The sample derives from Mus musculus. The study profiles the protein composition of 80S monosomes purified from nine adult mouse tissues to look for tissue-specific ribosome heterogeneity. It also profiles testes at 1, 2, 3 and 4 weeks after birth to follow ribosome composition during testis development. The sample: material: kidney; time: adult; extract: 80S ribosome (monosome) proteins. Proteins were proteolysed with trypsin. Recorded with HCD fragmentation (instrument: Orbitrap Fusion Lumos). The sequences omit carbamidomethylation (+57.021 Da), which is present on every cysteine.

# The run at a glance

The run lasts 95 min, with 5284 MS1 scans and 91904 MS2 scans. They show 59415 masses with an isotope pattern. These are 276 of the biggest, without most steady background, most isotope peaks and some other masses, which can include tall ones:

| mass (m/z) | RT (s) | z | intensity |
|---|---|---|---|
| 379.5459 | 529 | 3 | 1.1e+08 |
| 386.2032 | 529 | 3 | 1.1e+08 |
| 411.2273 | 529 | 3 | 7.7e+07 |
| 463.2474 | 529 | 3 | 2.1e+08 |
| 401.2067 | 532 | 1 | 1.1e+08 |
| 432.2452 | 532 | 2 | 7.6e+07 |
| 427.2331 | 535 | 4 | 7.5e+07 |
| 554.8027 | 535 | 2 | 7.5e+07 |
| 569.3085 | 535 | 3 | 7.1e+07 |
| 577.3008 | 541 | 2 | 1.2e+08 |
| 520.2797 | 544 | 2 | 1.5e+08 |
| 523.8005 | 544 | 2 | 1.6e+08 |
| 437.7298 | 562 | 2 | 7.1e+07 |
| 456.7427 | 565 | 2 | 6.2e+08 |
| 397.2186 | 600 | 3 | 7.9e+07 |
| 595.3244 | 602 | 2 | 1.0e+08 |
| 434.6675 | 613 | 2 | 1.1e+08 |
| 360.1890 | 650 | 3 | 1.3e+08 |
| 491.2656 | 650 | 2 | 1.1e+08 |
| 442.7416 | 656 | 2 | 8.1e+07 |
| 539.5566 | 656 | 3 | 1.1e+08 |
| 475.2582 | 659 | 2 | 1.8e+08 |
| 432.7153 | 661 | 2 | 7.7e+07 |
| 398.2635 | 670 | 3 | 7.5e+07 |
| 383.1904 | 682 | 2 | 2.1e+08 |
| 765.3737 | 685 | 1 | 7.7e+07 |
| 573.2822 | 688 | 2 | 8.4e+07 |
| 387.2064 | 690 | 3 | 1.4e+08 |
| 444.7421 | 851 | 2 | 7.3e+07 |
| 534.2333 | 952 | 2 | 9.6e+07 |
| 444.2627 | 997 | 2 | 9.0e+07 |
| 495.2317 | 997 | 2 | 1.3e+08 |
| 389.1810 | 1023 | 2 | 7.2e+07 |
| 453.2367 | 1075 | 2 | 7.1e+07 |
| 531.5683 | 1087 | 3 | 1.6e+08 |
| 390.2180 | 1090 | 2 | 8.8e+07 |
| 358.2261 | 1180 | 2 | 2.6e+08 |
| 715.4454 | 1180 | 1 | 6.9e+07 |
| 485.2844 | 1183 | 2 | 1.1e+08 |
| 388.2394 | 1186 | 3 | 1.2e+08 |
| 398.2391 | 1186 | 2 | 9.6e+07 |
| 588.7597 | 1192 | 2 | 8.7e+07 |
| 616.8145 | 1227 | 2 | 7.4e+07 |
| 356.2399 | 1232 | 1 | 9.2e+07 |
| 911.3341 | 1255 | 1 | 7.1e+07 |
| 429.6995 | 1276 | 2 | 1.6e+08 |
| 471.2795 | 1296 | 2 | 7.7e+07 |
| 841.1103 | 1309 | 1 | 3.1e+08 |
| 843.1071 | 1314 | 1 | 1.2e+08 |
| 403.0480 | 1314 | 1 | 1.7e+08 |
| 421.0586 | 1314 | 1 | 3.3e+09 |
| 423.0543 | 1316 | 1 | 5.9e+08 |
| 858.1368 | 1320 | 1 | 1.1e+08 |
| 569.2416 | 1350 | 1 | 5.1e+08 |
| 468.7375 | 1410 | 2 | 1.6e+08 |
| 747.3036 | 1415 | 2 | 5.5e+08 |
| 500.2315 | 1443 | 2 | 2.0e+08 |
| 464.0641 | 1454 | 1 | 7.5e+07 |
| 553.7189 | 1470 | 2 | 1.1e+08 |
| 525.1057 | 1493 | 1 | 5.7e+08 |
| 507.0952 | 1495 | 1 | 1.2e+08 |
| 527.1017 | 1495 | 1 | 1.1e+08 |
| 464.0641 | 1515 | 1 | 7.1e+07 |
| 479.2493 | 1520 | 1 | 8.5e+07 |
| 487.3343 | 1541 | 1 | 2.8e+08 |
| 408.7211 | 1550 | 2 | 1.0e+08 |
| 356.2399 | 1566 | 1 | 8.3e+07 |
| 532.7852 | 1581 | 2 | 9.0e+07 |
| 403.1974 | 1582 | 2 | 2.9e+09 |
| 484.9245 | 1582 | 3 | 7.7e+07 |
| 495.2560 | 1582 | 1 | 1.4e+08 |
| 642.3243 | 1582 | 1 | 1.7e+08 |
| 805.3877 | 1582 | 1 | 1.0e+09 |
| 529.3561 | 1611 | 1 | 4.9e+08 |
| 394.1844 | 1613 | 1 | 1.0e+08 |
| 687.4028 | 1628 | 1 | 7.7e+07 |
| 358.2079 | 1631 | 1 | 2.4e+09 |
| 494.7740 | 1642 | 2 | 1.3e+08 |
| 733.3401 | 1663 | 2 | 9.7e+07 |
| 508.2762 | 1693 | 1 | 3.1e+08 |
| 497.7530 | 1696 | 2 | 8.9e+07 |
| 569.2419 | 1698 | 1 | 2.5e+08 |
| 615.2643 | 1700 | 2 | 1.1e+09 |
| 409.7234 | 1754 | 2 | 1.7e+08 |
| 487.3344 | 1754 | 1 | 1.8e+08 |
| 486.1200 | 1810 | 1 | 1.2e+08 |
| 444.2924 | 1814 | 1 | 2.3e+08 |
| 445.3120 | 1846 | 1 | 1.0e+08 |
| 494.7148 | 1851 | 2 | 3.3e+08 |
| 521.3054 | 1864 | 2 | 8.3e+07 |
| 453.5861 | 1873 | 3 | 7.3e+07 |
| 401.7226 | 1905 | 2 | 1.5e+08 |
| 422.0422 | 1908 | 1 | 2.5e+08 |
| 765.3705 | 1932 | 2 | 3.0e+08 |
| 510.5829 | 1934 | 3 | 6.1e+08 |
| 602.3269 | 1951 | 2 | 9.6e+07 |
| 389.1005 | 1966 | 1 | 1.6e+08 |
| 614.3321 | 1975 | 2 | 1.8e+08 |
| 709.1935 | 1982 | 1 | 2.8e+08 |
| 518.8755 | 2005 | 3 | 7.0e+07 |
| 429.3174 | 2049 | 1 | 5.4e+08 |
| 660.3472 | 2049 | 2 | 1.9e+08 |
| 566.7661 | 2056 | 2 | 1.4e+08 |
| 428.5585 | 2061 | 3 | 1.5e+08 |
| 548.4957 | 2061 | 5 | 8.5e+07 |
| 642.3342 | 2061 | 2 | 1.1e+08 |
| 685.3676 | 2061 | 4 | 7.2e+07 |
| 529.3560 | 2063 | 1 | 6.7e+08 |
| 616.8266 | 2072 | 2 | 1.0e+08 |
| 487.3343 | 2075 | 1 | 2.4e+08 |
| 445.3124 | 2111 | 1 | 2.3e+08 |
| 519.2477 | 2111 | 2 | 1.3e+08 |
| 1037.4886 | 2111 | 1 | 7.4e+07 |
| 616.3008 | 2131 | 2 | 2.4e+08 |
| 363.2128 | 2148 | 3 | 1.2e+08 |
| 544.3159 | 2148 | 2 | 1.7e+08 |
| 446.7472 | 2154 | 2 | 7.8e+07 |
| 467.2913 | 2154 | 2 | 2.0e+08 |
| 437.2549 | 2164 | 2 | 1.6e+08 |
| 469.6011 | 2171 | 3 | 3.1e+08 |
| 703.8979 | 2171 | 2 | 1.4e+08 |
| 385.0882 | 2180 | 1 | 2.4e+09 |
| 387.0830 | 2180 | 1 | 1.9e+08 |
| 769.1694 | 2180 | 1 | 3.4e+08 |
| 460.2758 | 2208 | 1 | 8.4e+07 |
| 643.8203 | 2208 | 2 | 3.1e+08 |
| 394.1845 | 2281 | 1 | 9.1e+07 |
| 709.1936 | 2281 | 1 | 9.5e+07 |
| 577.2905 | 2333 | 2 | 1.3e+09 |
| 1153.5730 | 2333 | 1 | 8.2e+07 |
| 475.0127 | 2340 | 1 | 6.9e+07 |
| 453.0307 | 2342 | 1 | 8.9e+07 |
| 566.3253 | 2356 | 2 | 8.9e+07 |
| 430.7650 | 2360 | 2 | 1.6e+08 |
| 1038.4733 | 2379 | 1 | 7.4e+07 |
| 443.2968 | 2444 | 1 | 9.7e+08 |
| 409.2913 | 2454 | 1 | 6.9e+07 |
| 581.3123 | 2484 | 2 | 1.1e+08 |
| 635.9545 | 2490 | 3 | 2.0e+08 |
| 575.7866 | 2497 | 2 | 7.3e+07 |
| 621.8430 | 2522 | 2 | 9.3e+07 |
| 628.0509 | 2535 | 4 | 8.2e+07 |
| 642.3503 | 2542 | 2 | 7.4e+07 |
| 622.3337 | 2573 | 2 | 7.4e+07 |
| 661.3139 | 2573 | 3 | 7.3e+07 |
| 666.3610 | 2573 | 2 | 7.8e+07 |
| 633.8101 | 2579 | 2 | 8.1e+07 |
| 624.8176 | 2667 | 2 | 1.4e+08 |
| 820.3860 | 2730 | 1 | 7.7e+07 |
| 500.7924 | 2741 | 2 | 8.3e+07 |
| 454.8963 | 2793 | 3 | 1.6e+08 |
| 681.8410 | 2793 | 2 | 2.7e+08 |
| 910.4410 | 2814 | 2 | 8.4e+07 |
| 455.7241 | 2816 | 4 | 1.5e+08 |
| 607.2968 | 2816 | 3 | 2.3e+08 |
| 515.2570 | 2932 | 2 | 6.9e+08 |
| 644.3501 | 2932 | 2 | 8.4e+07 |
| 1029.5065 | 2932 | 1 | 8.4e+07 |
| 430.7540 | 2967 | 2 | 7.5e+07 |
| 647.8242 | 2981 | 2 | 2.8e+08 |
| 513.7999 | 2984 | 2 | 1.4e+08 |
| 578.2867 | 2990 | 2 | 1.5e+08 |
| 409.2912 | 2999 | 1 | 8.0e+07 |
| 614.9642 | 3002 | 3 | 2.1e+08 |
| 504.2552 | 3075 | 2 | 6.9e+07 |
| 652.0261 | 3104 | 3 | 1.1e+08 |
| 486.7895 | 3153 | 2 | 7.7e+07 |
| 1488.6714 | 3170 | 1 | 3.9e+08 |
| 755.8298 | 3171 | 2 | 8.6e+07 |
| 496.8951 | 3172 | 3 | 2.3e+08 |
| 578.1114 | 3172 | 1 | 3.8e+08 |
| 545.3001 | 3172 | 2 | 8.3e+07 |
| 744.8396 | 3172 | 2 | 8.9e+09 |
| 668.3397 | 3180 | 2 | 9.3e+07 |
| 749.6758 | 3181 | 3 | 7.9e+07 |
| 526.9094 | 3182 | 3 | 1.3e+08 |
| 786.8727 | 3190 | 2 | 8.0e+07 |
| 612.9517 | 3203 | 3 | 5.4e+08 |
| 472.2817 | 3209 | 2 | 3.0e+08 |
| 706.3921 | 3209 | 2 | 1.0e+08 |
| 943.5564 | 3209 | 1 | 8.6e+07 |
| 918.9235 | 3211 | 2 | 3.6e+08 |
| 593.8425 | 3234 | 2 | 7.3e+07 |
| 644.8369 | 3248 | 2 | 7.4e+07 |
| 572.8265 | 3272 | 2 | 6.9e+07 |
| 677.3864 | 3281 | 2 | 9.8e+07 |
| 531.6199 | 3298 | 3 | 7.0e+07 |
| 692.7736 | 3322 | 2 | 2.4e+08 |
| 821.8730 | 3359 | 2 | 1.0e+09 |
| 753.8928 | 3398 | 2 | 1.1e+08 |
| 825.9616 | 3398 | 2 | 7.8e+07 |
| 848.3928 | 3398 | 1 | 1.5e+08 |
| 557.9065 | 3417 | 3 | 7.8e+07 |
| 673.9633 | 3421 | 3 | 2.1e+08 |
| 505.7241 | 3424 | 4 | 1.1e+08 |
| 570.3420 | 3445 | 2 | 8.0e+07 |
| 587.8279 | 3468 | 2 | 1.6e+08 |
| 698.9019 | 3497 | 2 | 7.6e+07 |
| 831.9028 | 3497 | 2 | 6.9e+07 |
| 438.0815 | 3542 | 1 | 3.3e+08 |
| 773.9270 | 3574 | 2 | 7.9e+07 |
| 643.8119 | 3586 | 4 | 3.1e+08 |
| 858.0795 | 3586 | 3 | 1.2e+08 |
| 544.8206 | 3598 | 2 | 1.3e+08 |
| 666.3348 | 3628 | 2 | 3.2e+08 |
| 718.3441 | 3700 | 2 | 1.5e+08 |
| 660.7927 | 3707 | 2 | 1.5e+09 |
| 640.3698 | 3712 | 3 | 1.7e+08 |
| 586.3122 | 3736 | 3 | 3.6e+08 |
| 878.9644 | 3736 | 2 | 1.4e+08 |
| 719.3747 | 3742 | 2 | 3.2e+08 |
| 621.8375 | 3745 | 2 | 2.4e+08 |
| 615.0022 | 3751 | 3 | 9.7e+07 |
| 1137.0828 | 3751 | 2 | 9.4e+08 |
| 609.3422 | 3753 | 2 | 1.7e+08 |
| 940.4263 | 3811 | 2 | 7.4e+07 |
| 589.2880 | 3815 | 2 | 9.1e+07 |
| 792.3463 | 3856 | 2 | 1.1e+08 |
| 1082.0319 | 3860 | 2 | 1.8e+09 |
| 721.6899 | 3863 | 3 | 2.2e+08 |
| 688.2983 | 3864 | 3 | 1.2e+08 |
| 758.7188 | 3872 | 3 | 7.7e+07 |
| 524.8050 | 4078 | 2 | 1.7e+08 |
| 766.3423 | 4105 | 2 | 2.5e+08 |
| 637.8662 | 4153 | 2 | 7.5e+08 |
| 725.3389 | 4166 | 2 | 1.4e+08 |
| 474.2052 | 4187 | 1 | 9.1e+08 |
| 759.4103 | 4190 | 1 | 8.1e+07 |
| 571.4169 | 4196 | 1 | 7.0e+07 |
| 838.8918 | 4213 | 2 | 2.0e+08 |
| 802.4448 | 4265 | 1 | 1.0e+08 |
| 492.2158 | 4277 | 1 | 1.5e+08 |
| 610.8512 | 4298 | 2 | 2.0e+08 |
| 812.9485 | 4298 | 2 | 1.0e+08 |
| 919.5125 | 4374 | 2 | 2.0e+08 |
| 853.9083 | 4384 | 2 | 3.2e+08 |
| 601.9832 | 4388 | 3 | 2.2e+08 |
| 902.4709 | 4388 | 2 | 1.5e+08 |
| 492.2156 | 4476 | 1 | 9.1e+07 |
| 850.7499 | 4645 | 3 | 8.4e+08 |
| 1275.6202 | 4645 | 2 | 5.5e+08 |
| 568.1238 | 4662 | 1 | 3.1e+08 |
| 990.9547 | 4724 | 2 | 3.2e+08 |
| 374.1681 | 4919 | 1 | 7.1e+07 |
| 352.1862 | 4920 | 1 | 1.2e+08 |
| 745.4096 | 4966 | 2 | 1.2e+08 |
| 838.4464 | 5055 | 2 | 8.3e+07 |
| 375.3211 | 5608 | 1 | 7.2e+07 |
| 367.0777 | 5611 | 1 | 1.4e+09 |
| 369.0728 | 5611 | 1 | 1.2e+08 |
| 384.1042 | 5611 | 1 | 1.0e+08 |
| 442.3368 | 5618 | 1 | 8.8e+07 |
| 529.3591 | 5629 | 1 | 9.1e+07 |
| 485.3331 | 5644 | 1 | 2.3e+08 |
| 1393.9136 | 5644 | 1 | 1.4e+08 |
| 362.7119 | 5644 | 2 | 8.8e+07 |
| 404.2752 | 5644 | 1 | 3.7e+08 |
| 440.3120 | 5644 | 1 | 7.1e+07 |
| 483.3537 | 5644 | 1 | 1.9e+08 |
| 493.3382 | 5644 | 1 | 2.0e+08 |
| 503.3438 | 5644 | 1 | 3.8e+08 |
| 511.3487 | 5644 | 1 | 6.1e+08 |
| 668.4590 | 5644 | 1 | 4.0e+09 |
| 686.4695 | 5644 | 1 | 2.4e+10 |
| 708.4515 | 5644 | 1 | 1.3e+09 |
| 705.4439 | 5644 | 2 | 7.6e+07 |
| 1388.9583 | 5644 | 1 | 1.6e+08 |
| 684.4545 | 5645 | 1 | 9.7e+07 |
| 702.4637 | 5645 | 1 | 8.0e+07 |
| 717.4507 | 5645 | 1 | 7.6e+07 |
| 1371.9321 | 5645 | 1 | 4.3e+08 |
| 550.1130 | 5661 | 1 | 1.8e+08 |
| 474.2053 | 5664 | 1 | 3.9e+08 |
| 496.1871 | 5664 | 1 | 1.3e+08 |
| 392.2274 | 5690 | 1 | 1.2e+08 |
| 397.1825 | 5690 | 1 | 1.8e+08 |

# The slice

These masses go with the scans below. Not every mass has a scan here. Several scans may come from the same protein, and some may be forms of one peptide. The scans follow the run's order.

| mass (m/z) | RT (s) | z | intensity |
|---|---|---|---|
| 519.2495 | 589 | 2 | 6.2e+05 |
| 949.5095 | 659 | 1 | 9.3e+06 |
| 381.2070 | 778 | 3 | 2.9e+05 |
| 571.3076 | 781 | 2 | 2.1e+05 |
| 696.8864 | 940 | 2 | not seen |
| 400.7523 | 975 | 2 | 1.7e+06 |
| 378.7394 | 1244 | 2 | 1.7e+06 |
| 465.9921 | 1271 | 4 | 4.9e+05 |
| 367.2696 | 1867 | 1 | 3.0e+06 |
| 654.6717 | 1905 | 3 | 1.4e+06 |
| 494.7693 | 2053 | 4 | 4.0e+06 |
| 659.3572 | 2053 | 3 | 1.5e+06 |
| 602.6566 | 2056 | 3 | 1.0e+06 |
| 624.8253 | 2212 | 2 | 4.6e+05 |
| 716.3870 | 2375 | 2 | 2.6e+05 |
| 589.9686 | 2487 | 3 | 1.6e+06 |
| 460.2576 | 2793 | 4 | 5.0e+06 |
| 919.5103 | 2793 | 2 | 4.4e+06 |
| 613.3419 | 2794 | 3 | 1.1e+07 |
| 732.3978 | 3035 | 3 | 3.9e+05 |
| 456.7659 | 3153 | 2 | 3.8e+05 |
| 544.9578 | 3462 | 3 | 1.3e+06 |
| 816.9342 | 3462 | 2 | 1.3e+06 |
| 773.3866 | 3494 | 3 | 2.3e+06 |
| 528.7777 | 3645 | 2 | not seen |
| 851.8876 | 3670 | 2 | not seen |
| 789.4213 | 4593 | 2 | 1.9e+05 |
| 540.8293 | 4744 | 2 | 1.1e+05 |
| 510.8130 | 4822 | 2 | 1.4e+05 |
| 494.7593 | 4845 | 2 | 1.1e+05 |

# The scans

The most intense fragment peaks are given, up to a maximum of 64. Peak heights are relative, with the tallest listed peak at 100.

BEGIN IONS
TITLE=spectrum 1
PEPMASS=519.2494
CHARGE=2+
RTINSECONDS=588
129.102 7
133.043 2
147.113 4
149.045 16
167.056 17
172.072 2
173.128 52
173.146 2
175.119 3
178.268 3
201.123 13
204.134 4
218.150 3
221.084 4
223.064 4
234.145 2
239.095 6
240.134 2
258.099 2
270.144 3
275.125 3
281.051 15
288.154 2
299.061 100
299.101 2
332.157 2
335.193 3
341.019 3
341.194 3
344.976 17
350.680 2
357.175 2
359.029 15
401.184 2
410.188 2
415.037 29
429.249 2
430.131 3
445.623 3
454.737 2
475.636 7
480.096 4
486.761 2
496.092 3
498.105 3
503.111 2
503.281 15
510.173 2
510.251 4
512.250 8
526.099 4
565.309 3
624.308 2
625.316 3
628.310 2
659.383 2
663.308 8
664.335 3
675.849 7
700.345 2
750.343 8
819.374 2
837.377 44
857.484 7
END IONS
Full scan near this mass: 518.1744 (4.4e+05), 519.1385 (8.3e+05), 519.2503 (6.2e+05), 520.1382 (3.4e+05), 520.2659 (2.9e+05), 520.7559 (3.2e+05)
What each peak is:
147.113,y1 +K
234.145,y2 +S
335.193,y3 +T
503.281,y5 +PA
663.308,y6 +C
332.157,y6++
750.343,y7 +S
837.377,y8 +S
201.123,b2 +SL
288.154,b3 +S
129.102,y1-H2O
819.374,y8-H2O
410.188,y8-H2O++
270.144,b3-H2O
357.175,b4-H2O
173.128,a2
133.043,immonium C(cam)
Top hit: SLSSCPATSK 99%
From: Unconventional myosin-VI (Myo6, V9GX76)

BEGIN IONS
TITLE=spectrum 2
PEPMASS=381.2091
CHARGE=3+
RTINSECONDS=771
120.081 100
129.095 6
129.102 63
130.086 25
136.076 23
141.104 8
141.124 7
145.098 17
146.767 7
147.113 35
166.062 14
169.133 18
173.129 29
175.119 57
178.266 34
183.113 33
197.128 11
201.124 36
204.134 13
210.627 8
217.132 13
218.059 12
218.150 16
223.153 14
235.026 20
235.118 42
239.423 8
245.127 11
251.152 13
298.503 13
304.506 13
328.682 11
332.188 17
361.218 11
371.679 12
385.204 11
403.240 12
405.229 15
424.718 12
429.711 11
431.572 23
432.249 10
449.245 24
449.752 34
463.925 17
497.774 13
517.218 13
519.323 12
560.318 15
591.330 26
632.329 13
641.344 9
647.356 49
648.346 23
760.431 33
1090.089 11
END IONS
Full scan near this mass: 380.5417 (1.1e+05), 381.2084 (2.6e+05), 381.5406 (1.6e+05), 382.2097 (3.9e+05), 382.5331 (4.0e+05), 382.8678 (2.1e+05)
What each peak is:
147.113,y1 +K
432.249,y3 +ER
560.318,y4 +Q
647.356,y5 +S
760.431,y6 +L
449.245,y7++ +H
497.774,y8++ +P
332.188,y8+++
245.127,b2 +FP
129.102,y1-H2O
130.086,y1-NH3
217.132,a2
120.081,immonium F
Top hit: FPHLSQERK 99%
From: Large ribosomal subunit protein uL29m (Mrpl47, Q8K2Y7)

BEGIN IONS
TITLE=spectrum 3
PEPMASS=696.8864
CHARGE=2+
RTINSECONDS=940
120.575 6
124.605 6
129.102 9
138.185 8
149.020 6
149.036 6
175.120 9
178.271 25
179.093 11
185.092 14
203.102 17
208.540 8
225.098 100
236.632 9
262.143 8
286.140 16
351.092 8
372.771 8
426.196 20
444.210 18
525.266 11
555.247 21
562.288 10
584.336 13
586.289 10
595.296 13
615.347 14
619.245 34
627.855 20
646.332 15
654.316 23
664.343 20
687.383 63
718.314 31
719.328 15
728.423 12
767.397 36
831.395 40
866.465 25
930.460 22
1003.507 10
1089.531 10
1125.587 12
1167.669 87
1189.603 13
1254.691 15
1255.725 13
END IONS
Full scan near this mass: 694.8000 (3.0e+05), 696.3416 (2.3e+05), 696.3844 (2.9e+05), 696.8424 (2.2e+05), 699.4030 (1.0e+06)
What each peak is:
262.143,y2 +DK
615.347,y6
728.423,y7 +L
1167.669,y11
584.336,y11++
1254.691,y12 +S
627.855,y12++
225.098,b2 +HS
664.343,b6
129.102,y1-H2O
646.332,b6-H2O
687.383,precursor-H2O++
Top hit: HSPLTQLGPAKDK as its M+1 isotope 80%
From: Small ribosomal subunit protein bS1m (Mrps28, Q9CY16), if the peptide is right

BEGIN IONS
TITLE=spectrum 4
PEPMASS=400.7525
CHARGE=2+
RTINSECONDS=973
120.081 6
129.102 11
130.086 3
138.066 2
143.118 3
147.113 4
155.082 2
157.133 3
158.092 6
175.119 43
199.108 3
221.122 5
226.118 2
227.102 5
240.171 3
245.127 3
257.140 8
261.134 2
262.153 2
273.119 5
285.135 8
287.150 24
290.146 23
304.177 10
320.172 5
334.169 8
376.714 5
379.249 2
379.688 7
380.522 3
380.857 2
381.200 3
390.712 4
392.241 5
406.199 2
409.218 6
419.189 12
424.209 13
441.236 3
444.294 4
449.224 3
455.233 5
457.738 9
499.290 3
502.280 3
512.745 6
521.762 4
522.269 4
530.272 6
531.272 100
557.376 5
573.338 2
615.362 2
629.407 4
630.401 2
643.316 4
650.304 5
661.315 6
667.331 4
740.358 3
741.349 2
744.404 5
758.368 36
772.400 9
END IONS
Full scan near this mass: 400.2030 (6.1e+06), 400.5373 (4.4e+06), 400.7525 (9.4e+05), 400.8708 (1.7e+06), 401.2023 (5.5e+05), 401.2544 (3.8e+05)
What each peak is:
175.119,y1 +R
444.294,y4 +VIG
557.376,y5 +L
158.092,y1-NH3
226.118,b2-H2O
227.102,b2-NH3
392.241,precursor-NH3++
Top hit: DKLVIGR 40%
From: Small ribosomal subunit protein bS1m (Mrps28, Q9CY16), if the peptide is right
Probably co-isolated: HFRPELEDR/3 at m/z 400.20, with b2 285.135, y2 290.146, y3 419.189, b3 441.236, y5 661.315, b5 667.331, y6 758.368

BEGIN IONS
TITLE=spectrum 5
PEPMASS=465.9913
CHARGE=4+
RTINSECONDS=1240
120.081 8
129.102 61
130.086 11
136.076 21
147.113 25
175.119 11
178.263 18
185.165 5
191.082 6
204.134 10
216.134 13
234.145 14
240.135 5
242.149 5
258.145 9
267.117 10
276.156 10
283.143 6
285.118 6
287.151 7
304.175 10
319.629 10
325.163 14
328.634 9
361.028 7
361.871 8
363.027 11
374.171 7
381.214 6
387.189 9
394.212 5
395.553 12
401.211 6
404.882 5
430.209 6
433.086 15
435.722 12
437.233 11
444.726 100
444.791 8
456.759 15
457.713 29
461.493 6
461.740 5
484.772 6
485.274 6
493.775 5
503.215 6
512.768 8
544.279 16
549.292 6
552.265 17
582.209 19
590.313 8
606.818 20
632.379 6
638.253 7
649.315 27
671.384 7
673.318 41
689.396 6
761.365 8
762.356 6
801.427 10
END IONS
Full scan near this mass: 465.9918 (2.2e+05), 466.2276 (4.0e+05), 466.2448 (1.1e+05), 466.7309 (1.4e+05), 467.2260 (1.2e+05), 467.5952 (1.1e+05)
What each peak is:
147.113,y1 +K
276.156,y2 +E
552.265,y4 +FE
649.315,y5 +P
325.163,y5++
304.175,b2 +FR
394.212,b6++
493.775,b8++ +KA
361.871,b9+++ +P
606.818,b10++ +E
404.882,b10+++
437.233,b11+++ +P
129.102,y1-H2O
130.086,y1-NH3
258.145,y2-H2O
387.189,y3-H2O
287.151,b2-NH3
484.772,b8-H2O++
461.493,precursor-H2O++++
461.740,precursor-NH3++++
374.171,EPF internal
503.215,EPFE internal
120.081,immonium F
485.274,b8-H2O++ M+1
Top hit: FRPEKEKAPEPFEEK 99%
From: Large ribosomal subunit protein uL2m (Mrpl2, Q9D773)

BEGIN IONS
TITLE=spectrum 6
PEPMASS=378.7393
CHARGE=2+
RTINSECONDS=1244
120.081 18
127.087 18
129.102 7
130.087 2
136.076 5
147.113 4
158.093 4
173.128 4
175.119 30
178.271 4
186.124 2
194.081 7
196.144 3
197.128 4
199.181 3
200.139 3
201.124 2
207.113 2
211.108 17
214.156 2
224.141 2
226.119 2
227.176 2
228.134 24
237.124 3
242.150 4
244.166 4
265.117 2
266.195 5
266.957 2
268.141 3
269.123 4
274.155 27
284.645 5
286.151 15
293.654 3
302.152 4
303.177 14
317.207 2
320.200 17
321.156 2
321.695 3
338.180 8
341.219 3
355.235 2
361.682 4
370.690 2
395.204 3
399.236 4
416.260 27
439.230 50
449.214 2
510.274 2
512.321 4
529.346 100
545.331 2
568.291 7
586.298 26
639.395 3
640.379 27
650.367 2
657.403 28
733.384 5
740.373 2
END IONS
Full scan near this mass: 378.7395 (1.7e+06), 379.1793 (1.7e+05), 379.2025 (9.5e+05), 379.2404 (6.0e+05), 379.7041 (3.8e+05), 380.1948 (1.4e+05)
What each peak is: none made
Top hit: not identified

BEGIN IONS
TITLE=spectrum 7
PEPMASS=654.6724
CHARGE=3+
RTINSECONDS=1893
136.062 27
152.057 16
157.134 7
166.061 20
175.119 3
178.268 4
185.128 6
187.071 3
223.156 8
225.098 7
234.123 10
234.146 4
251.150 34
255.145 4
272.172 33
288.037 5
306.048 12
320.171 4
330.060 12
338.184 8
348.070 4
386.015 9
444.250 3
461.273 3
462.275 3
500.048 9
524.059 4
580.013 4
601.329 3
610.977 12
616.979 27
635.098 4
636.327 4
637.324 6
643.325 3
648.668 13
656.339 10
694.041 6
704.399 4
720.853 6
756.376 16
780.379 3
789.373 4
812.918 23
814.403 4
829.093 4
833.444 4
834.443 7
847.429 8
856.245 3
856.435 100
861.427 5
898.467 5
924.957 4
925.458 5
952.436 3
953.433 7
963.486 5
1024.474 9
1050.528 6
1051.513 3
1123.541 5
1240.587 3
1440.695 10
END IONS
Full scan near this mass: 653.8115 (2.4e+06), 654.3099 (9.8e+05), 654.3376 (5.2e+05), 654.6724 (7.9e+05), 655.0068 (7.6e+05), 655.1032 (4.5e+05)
What each peak is:
175.119,y1 +R
272.172,y2 +P
601.329,y5 +ISE
898.467,y8 +PAE
656.339,y12++
1440.695,y13 +E
720.853,y13++
756.376,y14++ +A
812.918,y15++ +L
856.435,y16++ +S
924.957,y17++ +H
616.979,y17+++
251.150,b2 +IH
338.184,b3 +S
255.145,y2-NH3
847.429,y16-H2O++
320.171,b3-H2O
223.156,a2
648.668,precursor-H2O+++
157.134,LA-CO internal
185.128,LA internal
187.071,EG internal
225.098,HS internal
925.458,y17++ M+1
Top hit: IHSLAEGAERPAEISEPR 99%
From: Large ribosomal subunit protein uL4m (Mrpl4, Q9DCU6)

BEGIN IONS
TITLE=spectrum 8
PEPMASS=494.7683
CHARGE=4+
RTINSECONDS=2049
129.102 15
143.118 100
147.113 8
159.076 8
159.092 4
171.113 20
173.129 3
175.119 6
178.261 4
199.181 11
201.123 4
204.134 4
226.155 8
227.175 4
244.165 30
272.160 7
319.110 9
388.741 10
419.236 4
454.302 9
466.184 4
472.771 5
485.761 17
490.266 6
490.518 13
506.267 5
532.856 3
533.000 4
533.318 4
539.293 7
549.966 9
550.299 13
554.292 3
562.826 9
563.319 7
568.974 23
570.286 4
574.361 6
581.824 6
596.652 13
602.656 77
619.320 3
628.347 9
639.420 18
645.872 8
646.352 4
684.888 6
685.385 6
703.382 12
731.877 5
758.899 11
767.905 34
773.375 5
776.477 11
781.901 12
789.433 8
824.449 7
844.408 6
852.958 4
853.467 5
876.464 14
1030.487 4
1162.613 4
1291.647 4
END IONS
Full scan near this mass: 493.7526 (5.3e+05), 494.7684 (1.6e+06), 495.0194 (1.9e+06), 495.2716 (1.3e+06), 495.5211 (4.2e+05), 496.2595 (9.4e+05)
What each peak is:
147.113,y1 +K
244.165,y2 +P
454.302,y4 +PL
639.420,y6 +GK
776.477,y7 +H
388.741,y7++
581.824,y10++ +EAW
645.872,y11++ +K
703.382,y12++ +D
767.905,y13++ +E
824.449,y14++ +I
549.966,y14+++
852.958,y15++ +G
568.974,y15+++
602.656,y16+++ +T
171.113,b2 +GI
272.160,b3 +T
129.102,y1-H2O
226.155,y2-H2O
758.899,y13-H2O++
143.118,a2
490.266,precursor-H2O++++
490.518,precursor-NH3++++
159.076,TG internal
159.092,immonium W
550.299,y14+++ M+1
853.467,y15++ M+1
Top hit: GITGIEDKEAWHGKPLPK 99%
From: Transketolase (Tkt, P40142)

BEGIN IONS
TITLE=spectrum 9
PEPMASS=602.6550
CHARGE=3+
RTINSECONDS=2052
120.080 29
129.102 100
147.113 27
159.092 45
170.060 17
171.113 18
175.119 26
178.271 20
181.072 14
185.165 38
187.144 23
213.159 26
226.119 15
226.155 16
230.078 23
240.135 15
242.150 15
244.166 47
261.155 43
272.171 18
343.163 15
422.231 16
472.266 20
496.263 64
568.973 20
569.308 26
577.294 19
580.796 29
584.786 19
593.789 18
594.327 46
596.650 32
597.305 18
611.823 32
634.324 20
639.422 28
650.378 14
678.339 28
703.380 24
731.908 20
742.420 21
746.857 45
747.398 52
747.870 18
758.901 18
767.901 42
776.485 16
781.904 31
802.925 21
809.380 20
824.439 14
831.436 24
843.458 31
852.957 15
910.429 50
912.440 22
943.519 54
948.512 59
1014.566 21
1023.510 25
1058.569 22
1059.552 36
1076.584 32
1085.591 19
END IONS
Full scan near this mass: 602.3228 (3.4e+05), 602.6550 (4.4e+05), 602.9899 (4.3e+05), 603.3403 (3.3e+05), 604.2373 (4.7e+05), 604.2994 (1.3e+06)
Compared with scan 8, the neutral mass is about 170.10 Da lighter. The peaks in common include scan 8's y2, y6, y7, y12++, y13++, y14++, y15++ and y15+++.
What each peak is:
147.113,y1 +K
244.166,y2 +P
639.422,y6
776.485,y7 +H
703.380,y12++
767.901,y13++ +E
824.439,y14++ +I
852.957,y15++ +G
568.973,y15+++
781.904,b14++
129.102,y1-H2O
226.155,y2-H2O
758.901,y13-H2O++
596.650,precursor-H2O+++
159.092,immonium W
569.308,y15+++ M+1
Top hit: TGIEDKEAWHGKPLPK 99%
From: Transketolase (Tkt, P40142)

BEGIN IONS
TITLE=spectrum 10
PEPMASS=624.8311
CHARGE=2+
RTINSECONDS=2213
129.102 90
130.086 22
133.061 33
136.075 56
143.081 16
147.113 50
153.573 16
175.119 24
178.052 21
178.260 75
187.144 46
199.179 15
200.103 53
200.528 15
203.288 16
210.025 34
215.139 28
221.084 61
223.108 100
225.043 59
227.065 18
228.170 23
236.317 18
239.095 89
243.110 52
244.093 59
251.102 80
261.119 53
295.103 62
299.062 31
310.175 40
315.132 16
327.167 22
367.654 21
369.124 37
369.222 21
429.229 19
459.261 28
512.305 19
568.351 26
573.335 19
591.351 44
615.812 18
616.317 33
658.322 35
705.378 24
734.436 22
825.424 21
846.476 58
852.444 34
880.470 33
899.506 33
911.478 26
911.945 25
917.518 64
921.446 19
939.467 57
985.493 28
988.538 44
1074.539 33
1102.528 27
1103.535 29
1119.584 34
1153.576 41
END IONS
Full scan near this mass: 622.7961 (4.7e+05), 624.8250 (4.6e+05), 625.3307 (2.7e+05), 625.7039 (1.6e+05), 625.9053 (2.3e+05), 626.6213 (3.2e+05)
What each peak is:
133.061,y1 +N
261.119,y2 +Q
658.322,y7
899.506,y9 +KL
251.102,b2 +SY
591.351,b5 +VKL
846.476,b8 +PSA
917.518,b9 +A
459.261,b9++
988.538,b10 +A
243.110,y2-H2O
244.093,y2-NH3
315.132,y3-NH3
573.335,b5-H2O
223.108,a2
616.317,precursor-NH3++
327.167,PSAA internal
136.075,immonium Y
Top hit: SYVKLPSAAAQN 99%
From: Large ribosomal subunit protein uL2m (Mrpl2, Q9D773)

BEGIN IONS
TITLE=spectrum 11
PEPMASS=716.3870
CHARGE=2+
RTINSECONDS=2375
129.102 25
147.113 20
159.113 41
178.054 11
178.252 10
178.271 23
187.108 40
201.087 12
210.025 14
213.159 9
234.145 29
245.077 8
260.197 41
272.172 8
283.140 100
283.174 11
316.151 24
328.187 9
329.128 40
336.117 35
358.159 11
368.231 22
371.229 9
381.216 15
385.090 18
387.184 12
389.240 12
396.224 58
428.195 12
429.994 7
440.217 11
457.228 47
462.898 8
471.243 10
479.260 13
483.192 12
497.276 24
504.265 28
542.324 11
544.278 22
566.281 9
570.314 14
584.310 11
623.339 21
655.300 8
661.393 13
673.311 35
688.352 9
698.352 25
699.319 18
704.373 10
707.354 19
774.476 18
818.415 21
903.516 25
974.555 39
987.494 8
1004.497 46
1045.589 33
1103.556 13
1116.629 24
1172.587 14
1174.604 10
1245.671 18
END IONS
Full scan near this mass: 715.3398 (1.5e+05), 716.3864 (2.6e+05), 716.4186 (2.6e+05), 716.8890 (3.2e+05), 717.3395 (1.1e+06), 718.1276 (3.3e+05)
What each peak is:
147.113,y1 +K
260.197,y2 +L
661.393,y6
774.476,y7 +L
903.516,y8 +E
974.555,y9 +A
1045.589,y10 +A
1116.629,y11 +A
1245.671,y12 +E
623.339,y12++
187.108,b2 +SV
316.151,b3 +E
387.184,b4 +A
1172.587,b12
129.102,y1-H2O
440.217,b5-H2O
159.113,a2
Top hit: SVEAAAELSAKDLK 99%
From: Ptms protein (Ptms, Q66JR8)

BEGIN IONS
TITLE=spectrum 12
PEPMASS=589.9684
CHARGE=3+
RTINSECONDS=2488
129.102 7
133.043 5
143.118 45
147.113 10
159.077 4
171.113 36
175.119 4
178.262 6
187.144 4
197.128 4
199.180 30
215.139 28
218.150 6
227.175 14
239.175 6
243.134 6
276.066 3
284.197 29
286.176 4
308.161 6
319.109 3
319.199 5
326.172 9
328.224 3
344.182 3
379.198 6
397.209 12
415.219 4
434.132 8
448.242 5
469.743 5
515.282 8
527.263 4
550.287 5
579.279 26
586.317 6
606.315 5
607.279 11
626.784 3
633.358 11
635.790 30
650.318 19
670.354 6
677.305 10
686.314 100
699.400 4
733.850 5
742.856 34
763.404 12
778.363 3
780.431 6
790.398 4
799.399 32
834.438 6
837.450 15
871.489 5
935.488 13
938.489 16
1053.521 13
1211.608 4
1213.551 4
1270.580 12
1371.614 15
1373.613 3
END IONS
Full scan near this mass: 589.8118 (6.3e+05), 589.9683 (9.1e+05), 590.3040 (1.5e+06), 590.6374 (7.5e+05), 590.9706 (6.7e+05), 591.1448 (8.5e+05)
What each peak is:
147.113,y1 +K
218.150,y2 +A
319.199,y3 +T
448.242,y4 +E
633.358,y6 +GK
780.431,y7 +F
837.450,y8 +G
938.489,y9 +T
1053.521,y10 +D
527.263,y10++
1213.551,y11 +C
607.279,y11++
1270.580,y12 +G
635.790,y12++
1371.614,y13 +T
686.314,y13++
742.856,y14++ +I
799.399,y15++ +L
171.113,b2 +AV
284.197,b3 +L
129.102,y1-H2O
763.404,y7-NH3
626.784,y12-H2O++
677.305,y13-H2O++
733.850,y14-H2O++
790.398,y15-H2O++
143.118,a2
159.077,TG internal
187.144,IT-CO internal
197.128,IT-H2O internal
199.180,LI-CO internal
215.139,IT internal
227.175,LI internal
276.066,CD internal
319.109,TGC internal
328.224,LIT internal
434.132,TGCD internal
133.043,immonium C(cam)
Top hit: AVLITGCDTGFGKETAK 99%
From: 11-beta-hydroxysteroid dehydrogenase type 2 (Hsd11b2, P51661)
Probably co-isolated: EITALAPSTM[Oxidation]K/2 at m/z 589.31, with b2 243.134, b3 344.182, b4 415.219, y5 579.279, y6 650.318, y8 834.438, y9 935.488

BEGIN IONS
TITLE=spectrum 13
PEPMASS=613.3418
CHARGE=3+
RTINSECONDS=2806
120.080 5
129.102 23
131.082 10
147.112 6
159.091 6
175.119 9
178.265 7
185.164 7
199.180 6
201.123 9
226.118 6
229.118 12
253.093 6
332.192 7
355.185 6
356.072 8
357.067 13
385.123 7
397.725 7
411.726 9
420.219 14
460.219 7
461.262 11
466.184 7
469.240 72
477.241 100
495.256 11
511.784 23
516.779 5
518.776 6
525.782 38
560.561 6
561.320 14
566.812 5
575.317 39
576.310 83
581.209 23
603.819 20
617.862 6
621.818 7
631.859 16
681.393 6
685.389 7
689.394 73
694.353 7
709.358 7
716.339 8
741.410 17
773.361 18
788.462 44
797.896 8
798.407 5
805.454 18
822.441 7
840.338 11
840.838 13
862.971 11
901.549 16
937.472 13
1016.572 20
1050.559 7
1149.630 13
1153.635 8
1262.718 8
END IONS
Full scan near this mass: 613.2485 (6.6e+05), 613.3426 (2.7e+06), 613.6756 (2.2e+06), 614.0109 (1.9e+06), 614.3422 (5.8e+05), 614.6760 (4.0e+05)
What each peak is:
175.119,y1 +R
420.219,y4 +GST
477.241,y5 +G
576.310,y6 +V
689.394,y7 +L
788.462,y8 +V
901.549,y9 +I
1016.572,y10 +D
1153.635,y11 +H
741.410,y14++ +SQI
805.454,y15++ +K
862.971,y16++ +D
229.118,b2 +LD
685.389,b6
822.441,b7 +H
411.726,b7++
937.472,b8 +D
469.240,b8++
1050.559,b9 +I
525.782,b9++
1149.630,b10 +V
575.317,b10++
1262.718,b11 +L
631.859,b11++
681.393,b12++ +V
460.219,y5-NH3
516.779,b9-H2O++
201.123,a2
253.093,HD internal
Top hit: LDKSQIHDIVLVGGSTR 99%
From: Heat shock cognate 71 kDa protein (Hspa8, P63017)

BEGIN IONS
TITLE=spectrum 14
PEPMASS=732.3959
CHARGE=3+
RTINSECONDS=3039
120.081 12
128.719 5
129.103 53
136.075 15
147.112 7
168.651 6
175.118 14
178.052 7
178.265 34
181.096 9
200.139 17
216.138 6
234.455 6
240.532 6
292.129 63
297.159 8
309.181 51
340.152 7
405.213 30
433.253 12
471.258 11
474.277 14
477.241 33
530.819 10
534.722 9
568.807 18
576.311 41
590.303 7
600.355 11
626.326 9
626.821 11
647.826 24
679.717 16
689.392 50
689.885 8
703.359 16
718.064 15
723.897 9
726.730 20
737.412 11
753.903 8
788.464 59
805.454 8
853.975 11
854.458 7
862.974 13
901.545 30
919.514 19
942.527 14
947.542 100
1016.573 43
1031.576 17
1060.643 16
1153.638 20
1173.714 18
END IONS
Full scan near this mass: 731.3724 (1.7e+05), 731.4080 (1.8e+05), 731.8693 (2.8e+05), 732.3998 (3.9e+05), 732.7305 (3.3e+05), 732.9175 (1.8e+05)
What each peak is:
175.118,y1 +R
477.241,y5
576.311,y6 +V
689.392,y7 +L
788.464,y8 +V
901.545,y9 +I
1016.573,y10 +D
1153.638,y11 +H
805.454,y15++
862.974,y16++ +D
919.514,y17++ +L
679.717,y19+++ +AK
471.258,b4
590.303,b10++
647.826,b11++ +D
753.903,b13++ +IV
568.807,y11-NH3++
853.975,y16-H2O++
854.458,y16-NH3++
726.730,precursor-NH3+++
Top hit: [Carbamyl]-DAKLDKSQIHDIVLVGGSTR 45% / DAK[Carbamyl]LDKSQIHDIVLVGGSTR 25%
From: Heat shock cognate 71 kDa protein (Hspa8, P63017), if the peptide is right

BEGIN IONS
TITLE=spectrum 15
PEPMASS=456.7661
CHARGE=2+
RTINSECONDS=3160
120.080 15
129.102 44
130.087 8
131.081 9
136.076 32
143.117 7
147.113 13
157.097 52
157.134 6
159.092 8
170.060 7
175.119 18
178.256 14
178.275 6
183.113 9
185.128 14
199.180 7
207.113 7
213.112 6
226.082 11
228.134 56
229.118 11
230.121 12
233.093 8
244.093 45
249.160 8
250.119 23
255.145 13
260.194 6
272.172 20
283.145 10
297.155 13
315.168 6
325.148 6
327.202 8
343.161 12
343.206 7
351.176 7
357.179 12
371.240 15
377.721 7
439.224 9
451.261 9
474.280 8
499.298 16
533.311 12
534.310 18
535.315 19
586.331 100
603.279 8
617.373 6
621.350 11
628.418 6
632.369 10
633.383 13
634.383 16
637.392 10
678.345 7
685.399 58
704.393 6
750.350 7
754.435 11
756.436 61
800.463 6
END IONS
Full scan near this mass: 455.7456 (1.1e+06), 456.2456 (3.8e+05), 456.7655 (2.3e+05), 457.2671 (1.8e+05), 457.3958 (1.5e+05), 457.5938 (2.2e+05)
What each peak is:
175.119,y1 +R
272.172,y2 +P
371.240,y3 +V
499.298,y4 +Q
586.331,y5 +S
685.399,y6 +V
343.206,y6++
756.436,y7 +A
157.097,b1 +[Carbamyl]-L
228.134,b2 +A
327.202,b3 +V
255.145,y2-NH3
129.102,a1
297.155,VSQ-H2O internal
315.168,VSQ internal
Top hit: [Carbamyl]-LAVSQVPR 90%
From: Transketolase (Tkt, P40142)

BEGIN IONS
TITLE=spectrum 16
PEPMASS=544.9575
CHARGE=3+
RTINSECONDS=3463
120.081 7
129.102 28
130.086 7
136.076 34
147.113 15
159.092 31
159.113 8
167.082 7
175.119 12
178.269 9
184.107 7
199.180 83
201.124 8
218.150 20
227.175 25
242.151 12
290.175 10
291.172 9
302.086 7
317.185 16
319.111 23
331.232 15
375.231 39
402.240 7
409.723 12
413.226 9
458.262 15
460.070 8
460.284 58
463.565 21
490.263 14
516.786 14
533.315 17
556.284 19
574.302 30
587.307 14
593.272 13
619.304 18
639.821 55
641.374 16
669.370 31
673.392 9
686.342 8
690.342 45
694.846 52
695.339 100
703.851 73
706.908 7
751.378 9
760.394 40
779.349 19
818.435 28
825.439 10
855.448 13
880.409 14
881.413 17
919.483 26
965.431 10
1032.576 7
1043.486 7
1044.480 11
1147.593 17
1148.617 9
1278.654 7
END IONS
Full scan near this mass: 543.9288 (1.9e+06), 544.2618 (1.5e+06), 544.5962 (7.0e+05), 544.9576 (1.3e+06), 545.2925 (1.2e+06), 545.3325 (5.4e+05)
What each peak is:
175.119,y1 +R
375.231,y3 +IS
490.263,y4 +D
619.304,y5 +E
690.342,y6 +A
818.435,y7 +K
409.723,y7++
919.483,y8 +T
1032.576,y9 +L
516.786,y9++
1147.593,y10 +D
574.302,y10++
639.821,y11++ +M
703.851,y12++ +Q
760.394,y13++ +L
227.175,b2 +LL
694.846,y12-H2O++
695.339,y12-NH3++
751.378,y13-H2O++
199.180,a2
201.124,IS internal
242.151,LQ internal
458.262,DLTK internal
Top hit: LLQMDLTKAEDISR 99%
From: 11-beta-hydroxysteroid dehydrogenase type 2 (Hsd11b2, P51661)

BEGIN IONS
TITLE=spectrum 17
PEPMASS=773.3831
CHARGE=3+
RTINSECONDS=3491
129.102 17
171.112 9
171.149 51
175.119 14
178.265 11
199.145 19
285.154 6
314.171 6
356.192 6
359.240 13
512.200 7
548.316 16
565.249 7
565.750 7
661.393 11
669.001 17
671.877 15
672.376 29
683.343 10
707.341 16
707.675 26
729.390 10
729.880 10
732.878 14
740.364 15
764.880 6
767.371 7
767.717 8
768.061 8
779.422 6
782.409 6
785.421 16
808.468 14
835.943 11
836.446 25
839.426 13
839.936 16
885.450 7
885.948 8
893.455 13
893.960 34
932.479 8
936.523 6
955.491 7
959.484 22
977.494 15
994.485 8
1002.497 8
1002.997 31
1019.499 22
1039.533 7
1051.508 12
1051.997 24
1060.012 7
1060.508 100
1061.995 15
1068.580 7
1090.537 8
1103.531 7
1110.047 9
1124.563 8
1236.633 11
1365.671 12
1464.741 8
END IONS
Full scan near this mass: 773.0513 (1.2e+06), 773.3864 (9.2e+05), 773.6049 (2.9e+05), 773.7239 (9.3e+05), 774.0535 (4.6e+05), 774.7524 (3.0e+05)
What each peak is:
175.119,y1 +R
359.240,y3 +AL
672.376,y11++
729.880,y12++ +D
779.422,y13++ +V
836.446,y14++ +N
893.960,y15++ +D
959.484,y16++ +M
1002.997,y17++ +S
669.001,y17+++
1060.508,y18++ +D
1110.047,y19++ +V
740.364,y19+++
199.145,b2 +VV
314.171,b3 +D
1103.531,b10
885.450,y15-NH3++
994.485,y17-NH3++
1051.508,y18-H2O++
1051.997,y18-NH3++
707.341,b13-NH3++
171.149,a2
767.371,precursor-H2O+++
767.717,precursor-NH3+++
885.948,y15-NH3++ M+1
Top hit: VVDSMDNVDKVVQ[Deamidated]EREDALR 80% / VVDSMDN[Deamidated]VDKVVQEREDALR 5%
From: Large ribosomal subunit protein uL29m (Mrpl47, Q8K2Y7)

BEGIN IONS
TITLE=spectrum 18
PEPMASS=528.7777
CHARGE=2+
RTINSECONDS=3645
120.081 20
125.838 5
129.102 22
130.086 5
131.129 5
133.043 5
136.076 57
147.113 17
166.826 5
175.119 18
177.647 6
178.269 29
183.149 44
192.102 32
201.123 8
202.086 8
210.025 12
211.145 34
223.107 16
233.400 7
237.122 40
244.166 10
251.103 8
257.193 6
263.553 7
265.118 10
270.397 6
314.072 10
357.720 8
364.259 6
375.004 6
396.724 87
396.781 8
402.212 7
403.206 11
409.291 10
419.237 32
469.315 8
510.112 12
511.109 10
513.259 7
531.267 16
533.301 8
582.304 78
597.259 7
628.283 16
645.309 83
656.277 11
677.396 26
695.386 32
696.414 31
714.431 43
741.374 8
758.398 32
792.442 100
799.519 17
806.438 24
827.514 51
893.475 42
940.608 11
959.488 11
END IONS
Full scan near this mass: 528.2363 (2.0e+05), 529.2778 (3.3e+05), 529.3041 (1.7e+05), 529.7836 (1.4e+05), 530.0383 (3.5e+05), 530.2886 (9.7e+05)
What each peak is:
175.119,y1 +R
419.237,y3 +PF
582.304,y4 +Y
695.386,y5 +L
792.442,y6 +P
396.724,y6++
265.118,b2 +YT
402.212,y3-NH3
237.122,a2
120.081,immonium F
136.076,immonium Y
Top hit: YTPLYPFR 99%
From: Large ribosomal subunit protein uL4m (Mrpl4, Q9DCU6)
Probably co-isolated: LRPLFSLLNQNNR/3 at m/z 528.97, with y3 403.206, y4 531.267, y5 645.309, b6 714.431, b7 827.514

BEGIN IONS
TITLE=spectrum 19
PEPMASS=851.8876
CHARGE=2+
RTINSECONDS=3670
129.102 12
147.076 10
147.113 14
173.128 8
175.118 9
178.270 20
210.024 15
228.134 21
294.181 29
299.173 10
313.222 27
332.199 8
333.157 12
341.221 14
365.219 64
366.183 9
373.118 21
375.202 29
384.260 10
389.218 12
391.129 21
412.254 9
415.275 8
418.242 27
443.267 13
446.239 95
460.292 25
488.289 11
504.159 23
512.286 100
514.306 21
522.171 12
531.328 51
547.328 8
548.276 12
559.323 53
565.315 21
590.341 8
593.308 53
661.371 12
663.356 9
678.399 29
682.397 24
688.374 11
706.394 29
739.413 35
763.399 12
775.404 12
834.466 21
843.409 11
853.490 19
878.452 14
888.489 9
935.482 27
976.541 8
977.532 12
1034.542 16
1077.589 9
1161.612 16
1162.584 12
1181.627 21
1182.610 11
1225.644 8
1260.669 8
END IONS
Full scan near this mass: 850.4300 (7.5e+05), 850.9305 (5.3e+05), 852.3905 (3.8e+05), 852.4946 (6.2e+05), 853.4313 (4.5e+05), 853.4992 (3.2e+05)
What each peak is:
147.113,y1 +K
548.276,y5
763.399,y7 +SK
935.482,y9 +TA
1034.542,y10 +V
1181.627,y11 +F
391.129,b3 +[Carbamyl]-DMT
522.171,b4 +M
129.102,y1-H2O
373.118,b3-H2O
504.159,b4-H2O
Top hit: [Carbamyl]-DMTMFVTASKDNTAK 30%
From: Eukaryotic translation initiation factor 3 subunit I (Eif3i, Q9QZD9), if the peptide is right

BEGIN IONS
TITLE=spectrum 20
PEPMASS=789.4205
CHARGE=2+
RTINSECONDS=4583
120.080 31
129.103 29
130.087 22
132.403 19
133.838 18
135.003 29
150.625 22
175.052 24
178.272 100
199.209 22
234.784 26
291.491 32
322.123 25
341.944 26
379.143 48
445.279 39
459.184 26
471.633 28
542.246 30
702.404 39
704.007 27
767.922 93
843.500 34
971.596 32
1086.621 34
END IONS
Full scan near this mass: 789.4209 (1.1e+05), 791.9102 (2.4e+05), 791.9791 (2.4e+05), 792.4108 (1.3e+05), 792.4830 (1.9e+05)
What each peak is:
445.279,y4
843.500,y8
971.596,y9 +K
1086.621,y10 +D
702.404,y13++ +FGI
175.052,b1 +[Carbamyl]-M
322.123,b2 +F
379.143,b3 +G
129.103,y1-H2O
130.087,y1-NH3
120.080,immonium F
Top hit: [Carbamyl]-MFGIDKDAIVQAVK 90%
From: Transketolase (Tkt, P40142)

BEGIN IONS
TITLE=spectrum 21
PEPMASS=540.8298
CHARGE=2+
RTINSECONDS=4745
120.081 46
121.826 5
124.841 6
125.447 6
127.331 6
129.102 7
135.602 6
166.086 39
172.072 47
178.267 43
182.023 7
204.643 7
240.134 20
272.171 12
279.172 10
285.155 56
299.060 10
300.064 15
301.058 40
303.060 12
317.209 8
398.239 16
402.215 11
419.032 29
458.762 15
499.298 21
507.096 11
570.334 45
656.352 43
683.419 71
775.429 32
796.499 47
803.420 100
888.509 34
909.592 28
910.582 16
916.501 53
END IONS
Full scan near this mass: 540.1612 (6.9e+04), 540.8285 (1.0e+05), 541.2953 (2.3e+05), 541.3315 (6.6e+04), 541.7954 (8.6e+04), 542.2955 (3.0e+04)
What each peak is:
272.171,y2 +PR
499.298,y4 +NI
570.334,y5 +A
683.419,y6 +L
796.499,y7 +L
909.592,y8 +L
172.072,b1 +[Carbamyl]-Q
285.155,b2 +L
398.239,b3 +L
Top hit: [Carbamyl]-QLLLANIPR 90%
From: 11-beta-hydroxysteroid dehydrogenase type 2 (Hsd11b2, P51661)

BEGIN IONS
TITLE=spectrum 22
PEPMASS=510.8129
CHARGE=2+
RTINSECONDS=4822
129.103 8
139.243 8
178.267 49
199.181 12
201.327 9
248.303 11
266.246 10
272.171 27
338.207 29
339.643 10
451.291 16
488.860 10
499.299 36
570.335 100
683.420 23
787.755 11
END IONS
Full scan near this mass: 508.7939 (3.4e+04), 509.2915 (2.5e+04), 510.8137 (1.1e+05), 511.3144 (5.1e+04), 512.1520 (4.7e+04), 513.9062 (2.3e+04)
Against scan 21, this peptide measures about 60.03 Da lighter. The peaks in common include that scan's y2, y4, y5 and y6. Shifted by that mass: scan 21's b3 to 338.207.
What each peak is:
272.171,y2 +PR
499.299,y4 +NI
570.335,y5 +A
683.420,y6 +L
338.207,b3 +[Gln->pyro-Glu]-QLL
451.291,b4 +L
Top hit: [Gln->pyro-Glu]-QLLLANIPR 99%
From: 11-beta-hydroxysteroid dehydrogenase type 2 (Hsd11b2, P51661)

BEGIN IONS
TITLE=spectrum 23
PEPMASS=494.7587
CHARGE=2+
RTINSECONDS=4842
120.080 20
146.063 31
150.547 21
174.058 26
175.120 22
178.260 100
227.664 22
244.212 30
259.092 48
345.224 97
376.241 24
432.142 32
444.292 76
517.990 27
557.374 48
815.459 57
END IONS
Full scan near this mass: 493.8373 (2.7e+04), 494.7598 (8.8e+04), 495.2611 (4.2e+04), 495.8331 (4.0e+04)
What each peak is:
175.120,y1 +R
345.224,y3 +GL
444.292,y4 +V
557.374,y5 +L
815.459,y7 +EE
174.058,b1 +[Acetyl]-M
432.142,b3 +EE
146.063,a1
259.092,EE internal
Top hit: [Acetyl]-MEELVGLR 99%
From: Chloride channel protein ClC-Ka (Clcnka, Q9WUB7) (or a close relative)

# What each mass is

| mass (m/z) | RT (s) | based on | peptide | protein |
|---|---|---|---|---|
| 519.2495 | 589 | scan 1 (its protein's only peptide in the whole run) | SLSSCPATSK | Myo6 (rests on one peptide) |
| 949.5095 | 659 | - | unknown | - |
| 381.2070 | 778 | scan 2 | FPHLSQERK | Mrpl47 |
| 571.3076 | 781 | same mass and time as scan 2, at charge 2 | FPHLSQERK | Mrpl47 |
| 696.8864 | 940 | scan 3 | HSPLTQLGPAKDK as its M+1 isotope (uncertain) | Mrps28, if the peptide is right |
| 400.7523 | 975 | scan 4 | DKLVIGR (only a guess) | Mrps28, if the peptide is right |
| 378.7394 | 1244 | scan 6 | unknown | - |
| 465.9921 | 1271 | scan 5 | FRPEKEKAPEPFEEK | Mrpl2 |
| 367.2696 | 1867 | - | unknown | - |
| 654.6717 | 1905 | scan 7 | IHSLAEGAERPAEISEPR | Mrpl4 |
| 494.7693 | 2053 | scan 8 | GITGIEDKEAWHGKPLPK | Tkt |
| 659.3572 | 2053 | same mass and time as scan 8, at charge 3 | GITGIEDKEAWHGKPLPK | Tkt |
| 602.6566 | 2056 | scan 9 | TGIEDKEAWHGKPLPK | Tkt |
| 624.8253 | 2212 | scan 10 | SYVKLPSAAAQN | Mrpl2 |
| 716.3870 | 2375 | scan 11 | SVEAAAELSAKDLK | Ptms |
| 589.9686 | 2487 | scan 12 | AVLITGCDTGFGKETAK | Hsd11b2 |
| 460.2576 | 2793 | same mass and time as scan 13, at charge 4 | LDKSQIHDIVLVGGSTR | Hspa8 |
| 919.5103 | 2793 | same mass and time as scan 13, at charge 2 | LDKSQIHDIVLVGGSTR | Hspa8 |
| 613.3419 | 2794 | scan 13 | LDKSQIHDIVLVGGSTR | Hspa8 |
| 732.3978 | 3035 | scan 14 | [Carbamyl]-DAKLDKSQIHDIVLVGGSTR (only a guess) | Hspa8, if the peptide is right |
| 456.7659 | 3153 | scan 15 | [Carbamyl]-LAVSQVPR | Tkt |
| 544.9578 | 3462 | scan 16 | LLQMDLTKAEDISR | Hsd11b2 |
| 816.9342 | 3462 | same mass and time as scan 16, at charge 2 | LLQMDLTKAEDISR | Hsd11b2 |
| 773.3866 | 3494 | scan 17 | VVDSMDNVDKVVQ[Deamidated]EREDALR (site uncertain) | Mrpl47 |
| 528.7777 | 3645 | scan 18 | YTPLYPFR | Mrpl4 |
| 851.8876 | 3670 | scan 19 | [Carbamyl]-DMTMFVTASKDNTAK (only a guess) | Eif3i, if the peptide is right |
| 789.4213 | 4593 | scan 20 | [Carbamyl]-MFGIDKDAIVQAVK | Tkt |
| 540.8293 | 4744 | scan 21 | [Carbamyl]-QLLLANIPR | Hsd11b2 |
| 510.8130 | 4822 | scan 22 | [Gln->pyro-Glu]-QLLLANIPR | Hsd11b2 |
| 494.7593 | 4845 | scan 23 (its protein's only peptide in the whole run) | [Acetyl]-MEELVGLR | Clcnka (or a close relative) (rests on one peptide) |

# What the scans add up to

- Scans 2 and 17: 2 peptides of Large ribosomal subunit protein uL29m (Mrpl47, Q8K2Y7). These scans cover residues 137-156 and 240-248 of its 252 residues.
- Scans 5 and 10: 2 peptides of Large ribosomal subunit protein uL2m (Mrpl2, Q9D773). These scans cover residues 112-126 and 295-306 of its 306 residues.
- Scans 7 and 18: 2 peptides of Large ribosomal subunit protein uL4m (Mrpl4, Q9DCU6). These scans cover residues 21-38 and 280-287 of its 294 residues.
- Scans 8, 9, 15 and 20: 4 peptides of Transketolase (Tkt, P40142). These scans cover residues 247-264, 587-594 and 604-617 of its 623 residues.
- Scans 12, 16, 21 and 22: 3 peptides of 11-beta-hydroxysteroid dehydrogenase type 2 (Hsd11b2, P51661). These scans cover residues 84-100, 134-147 and 281-289 of its 386 residues.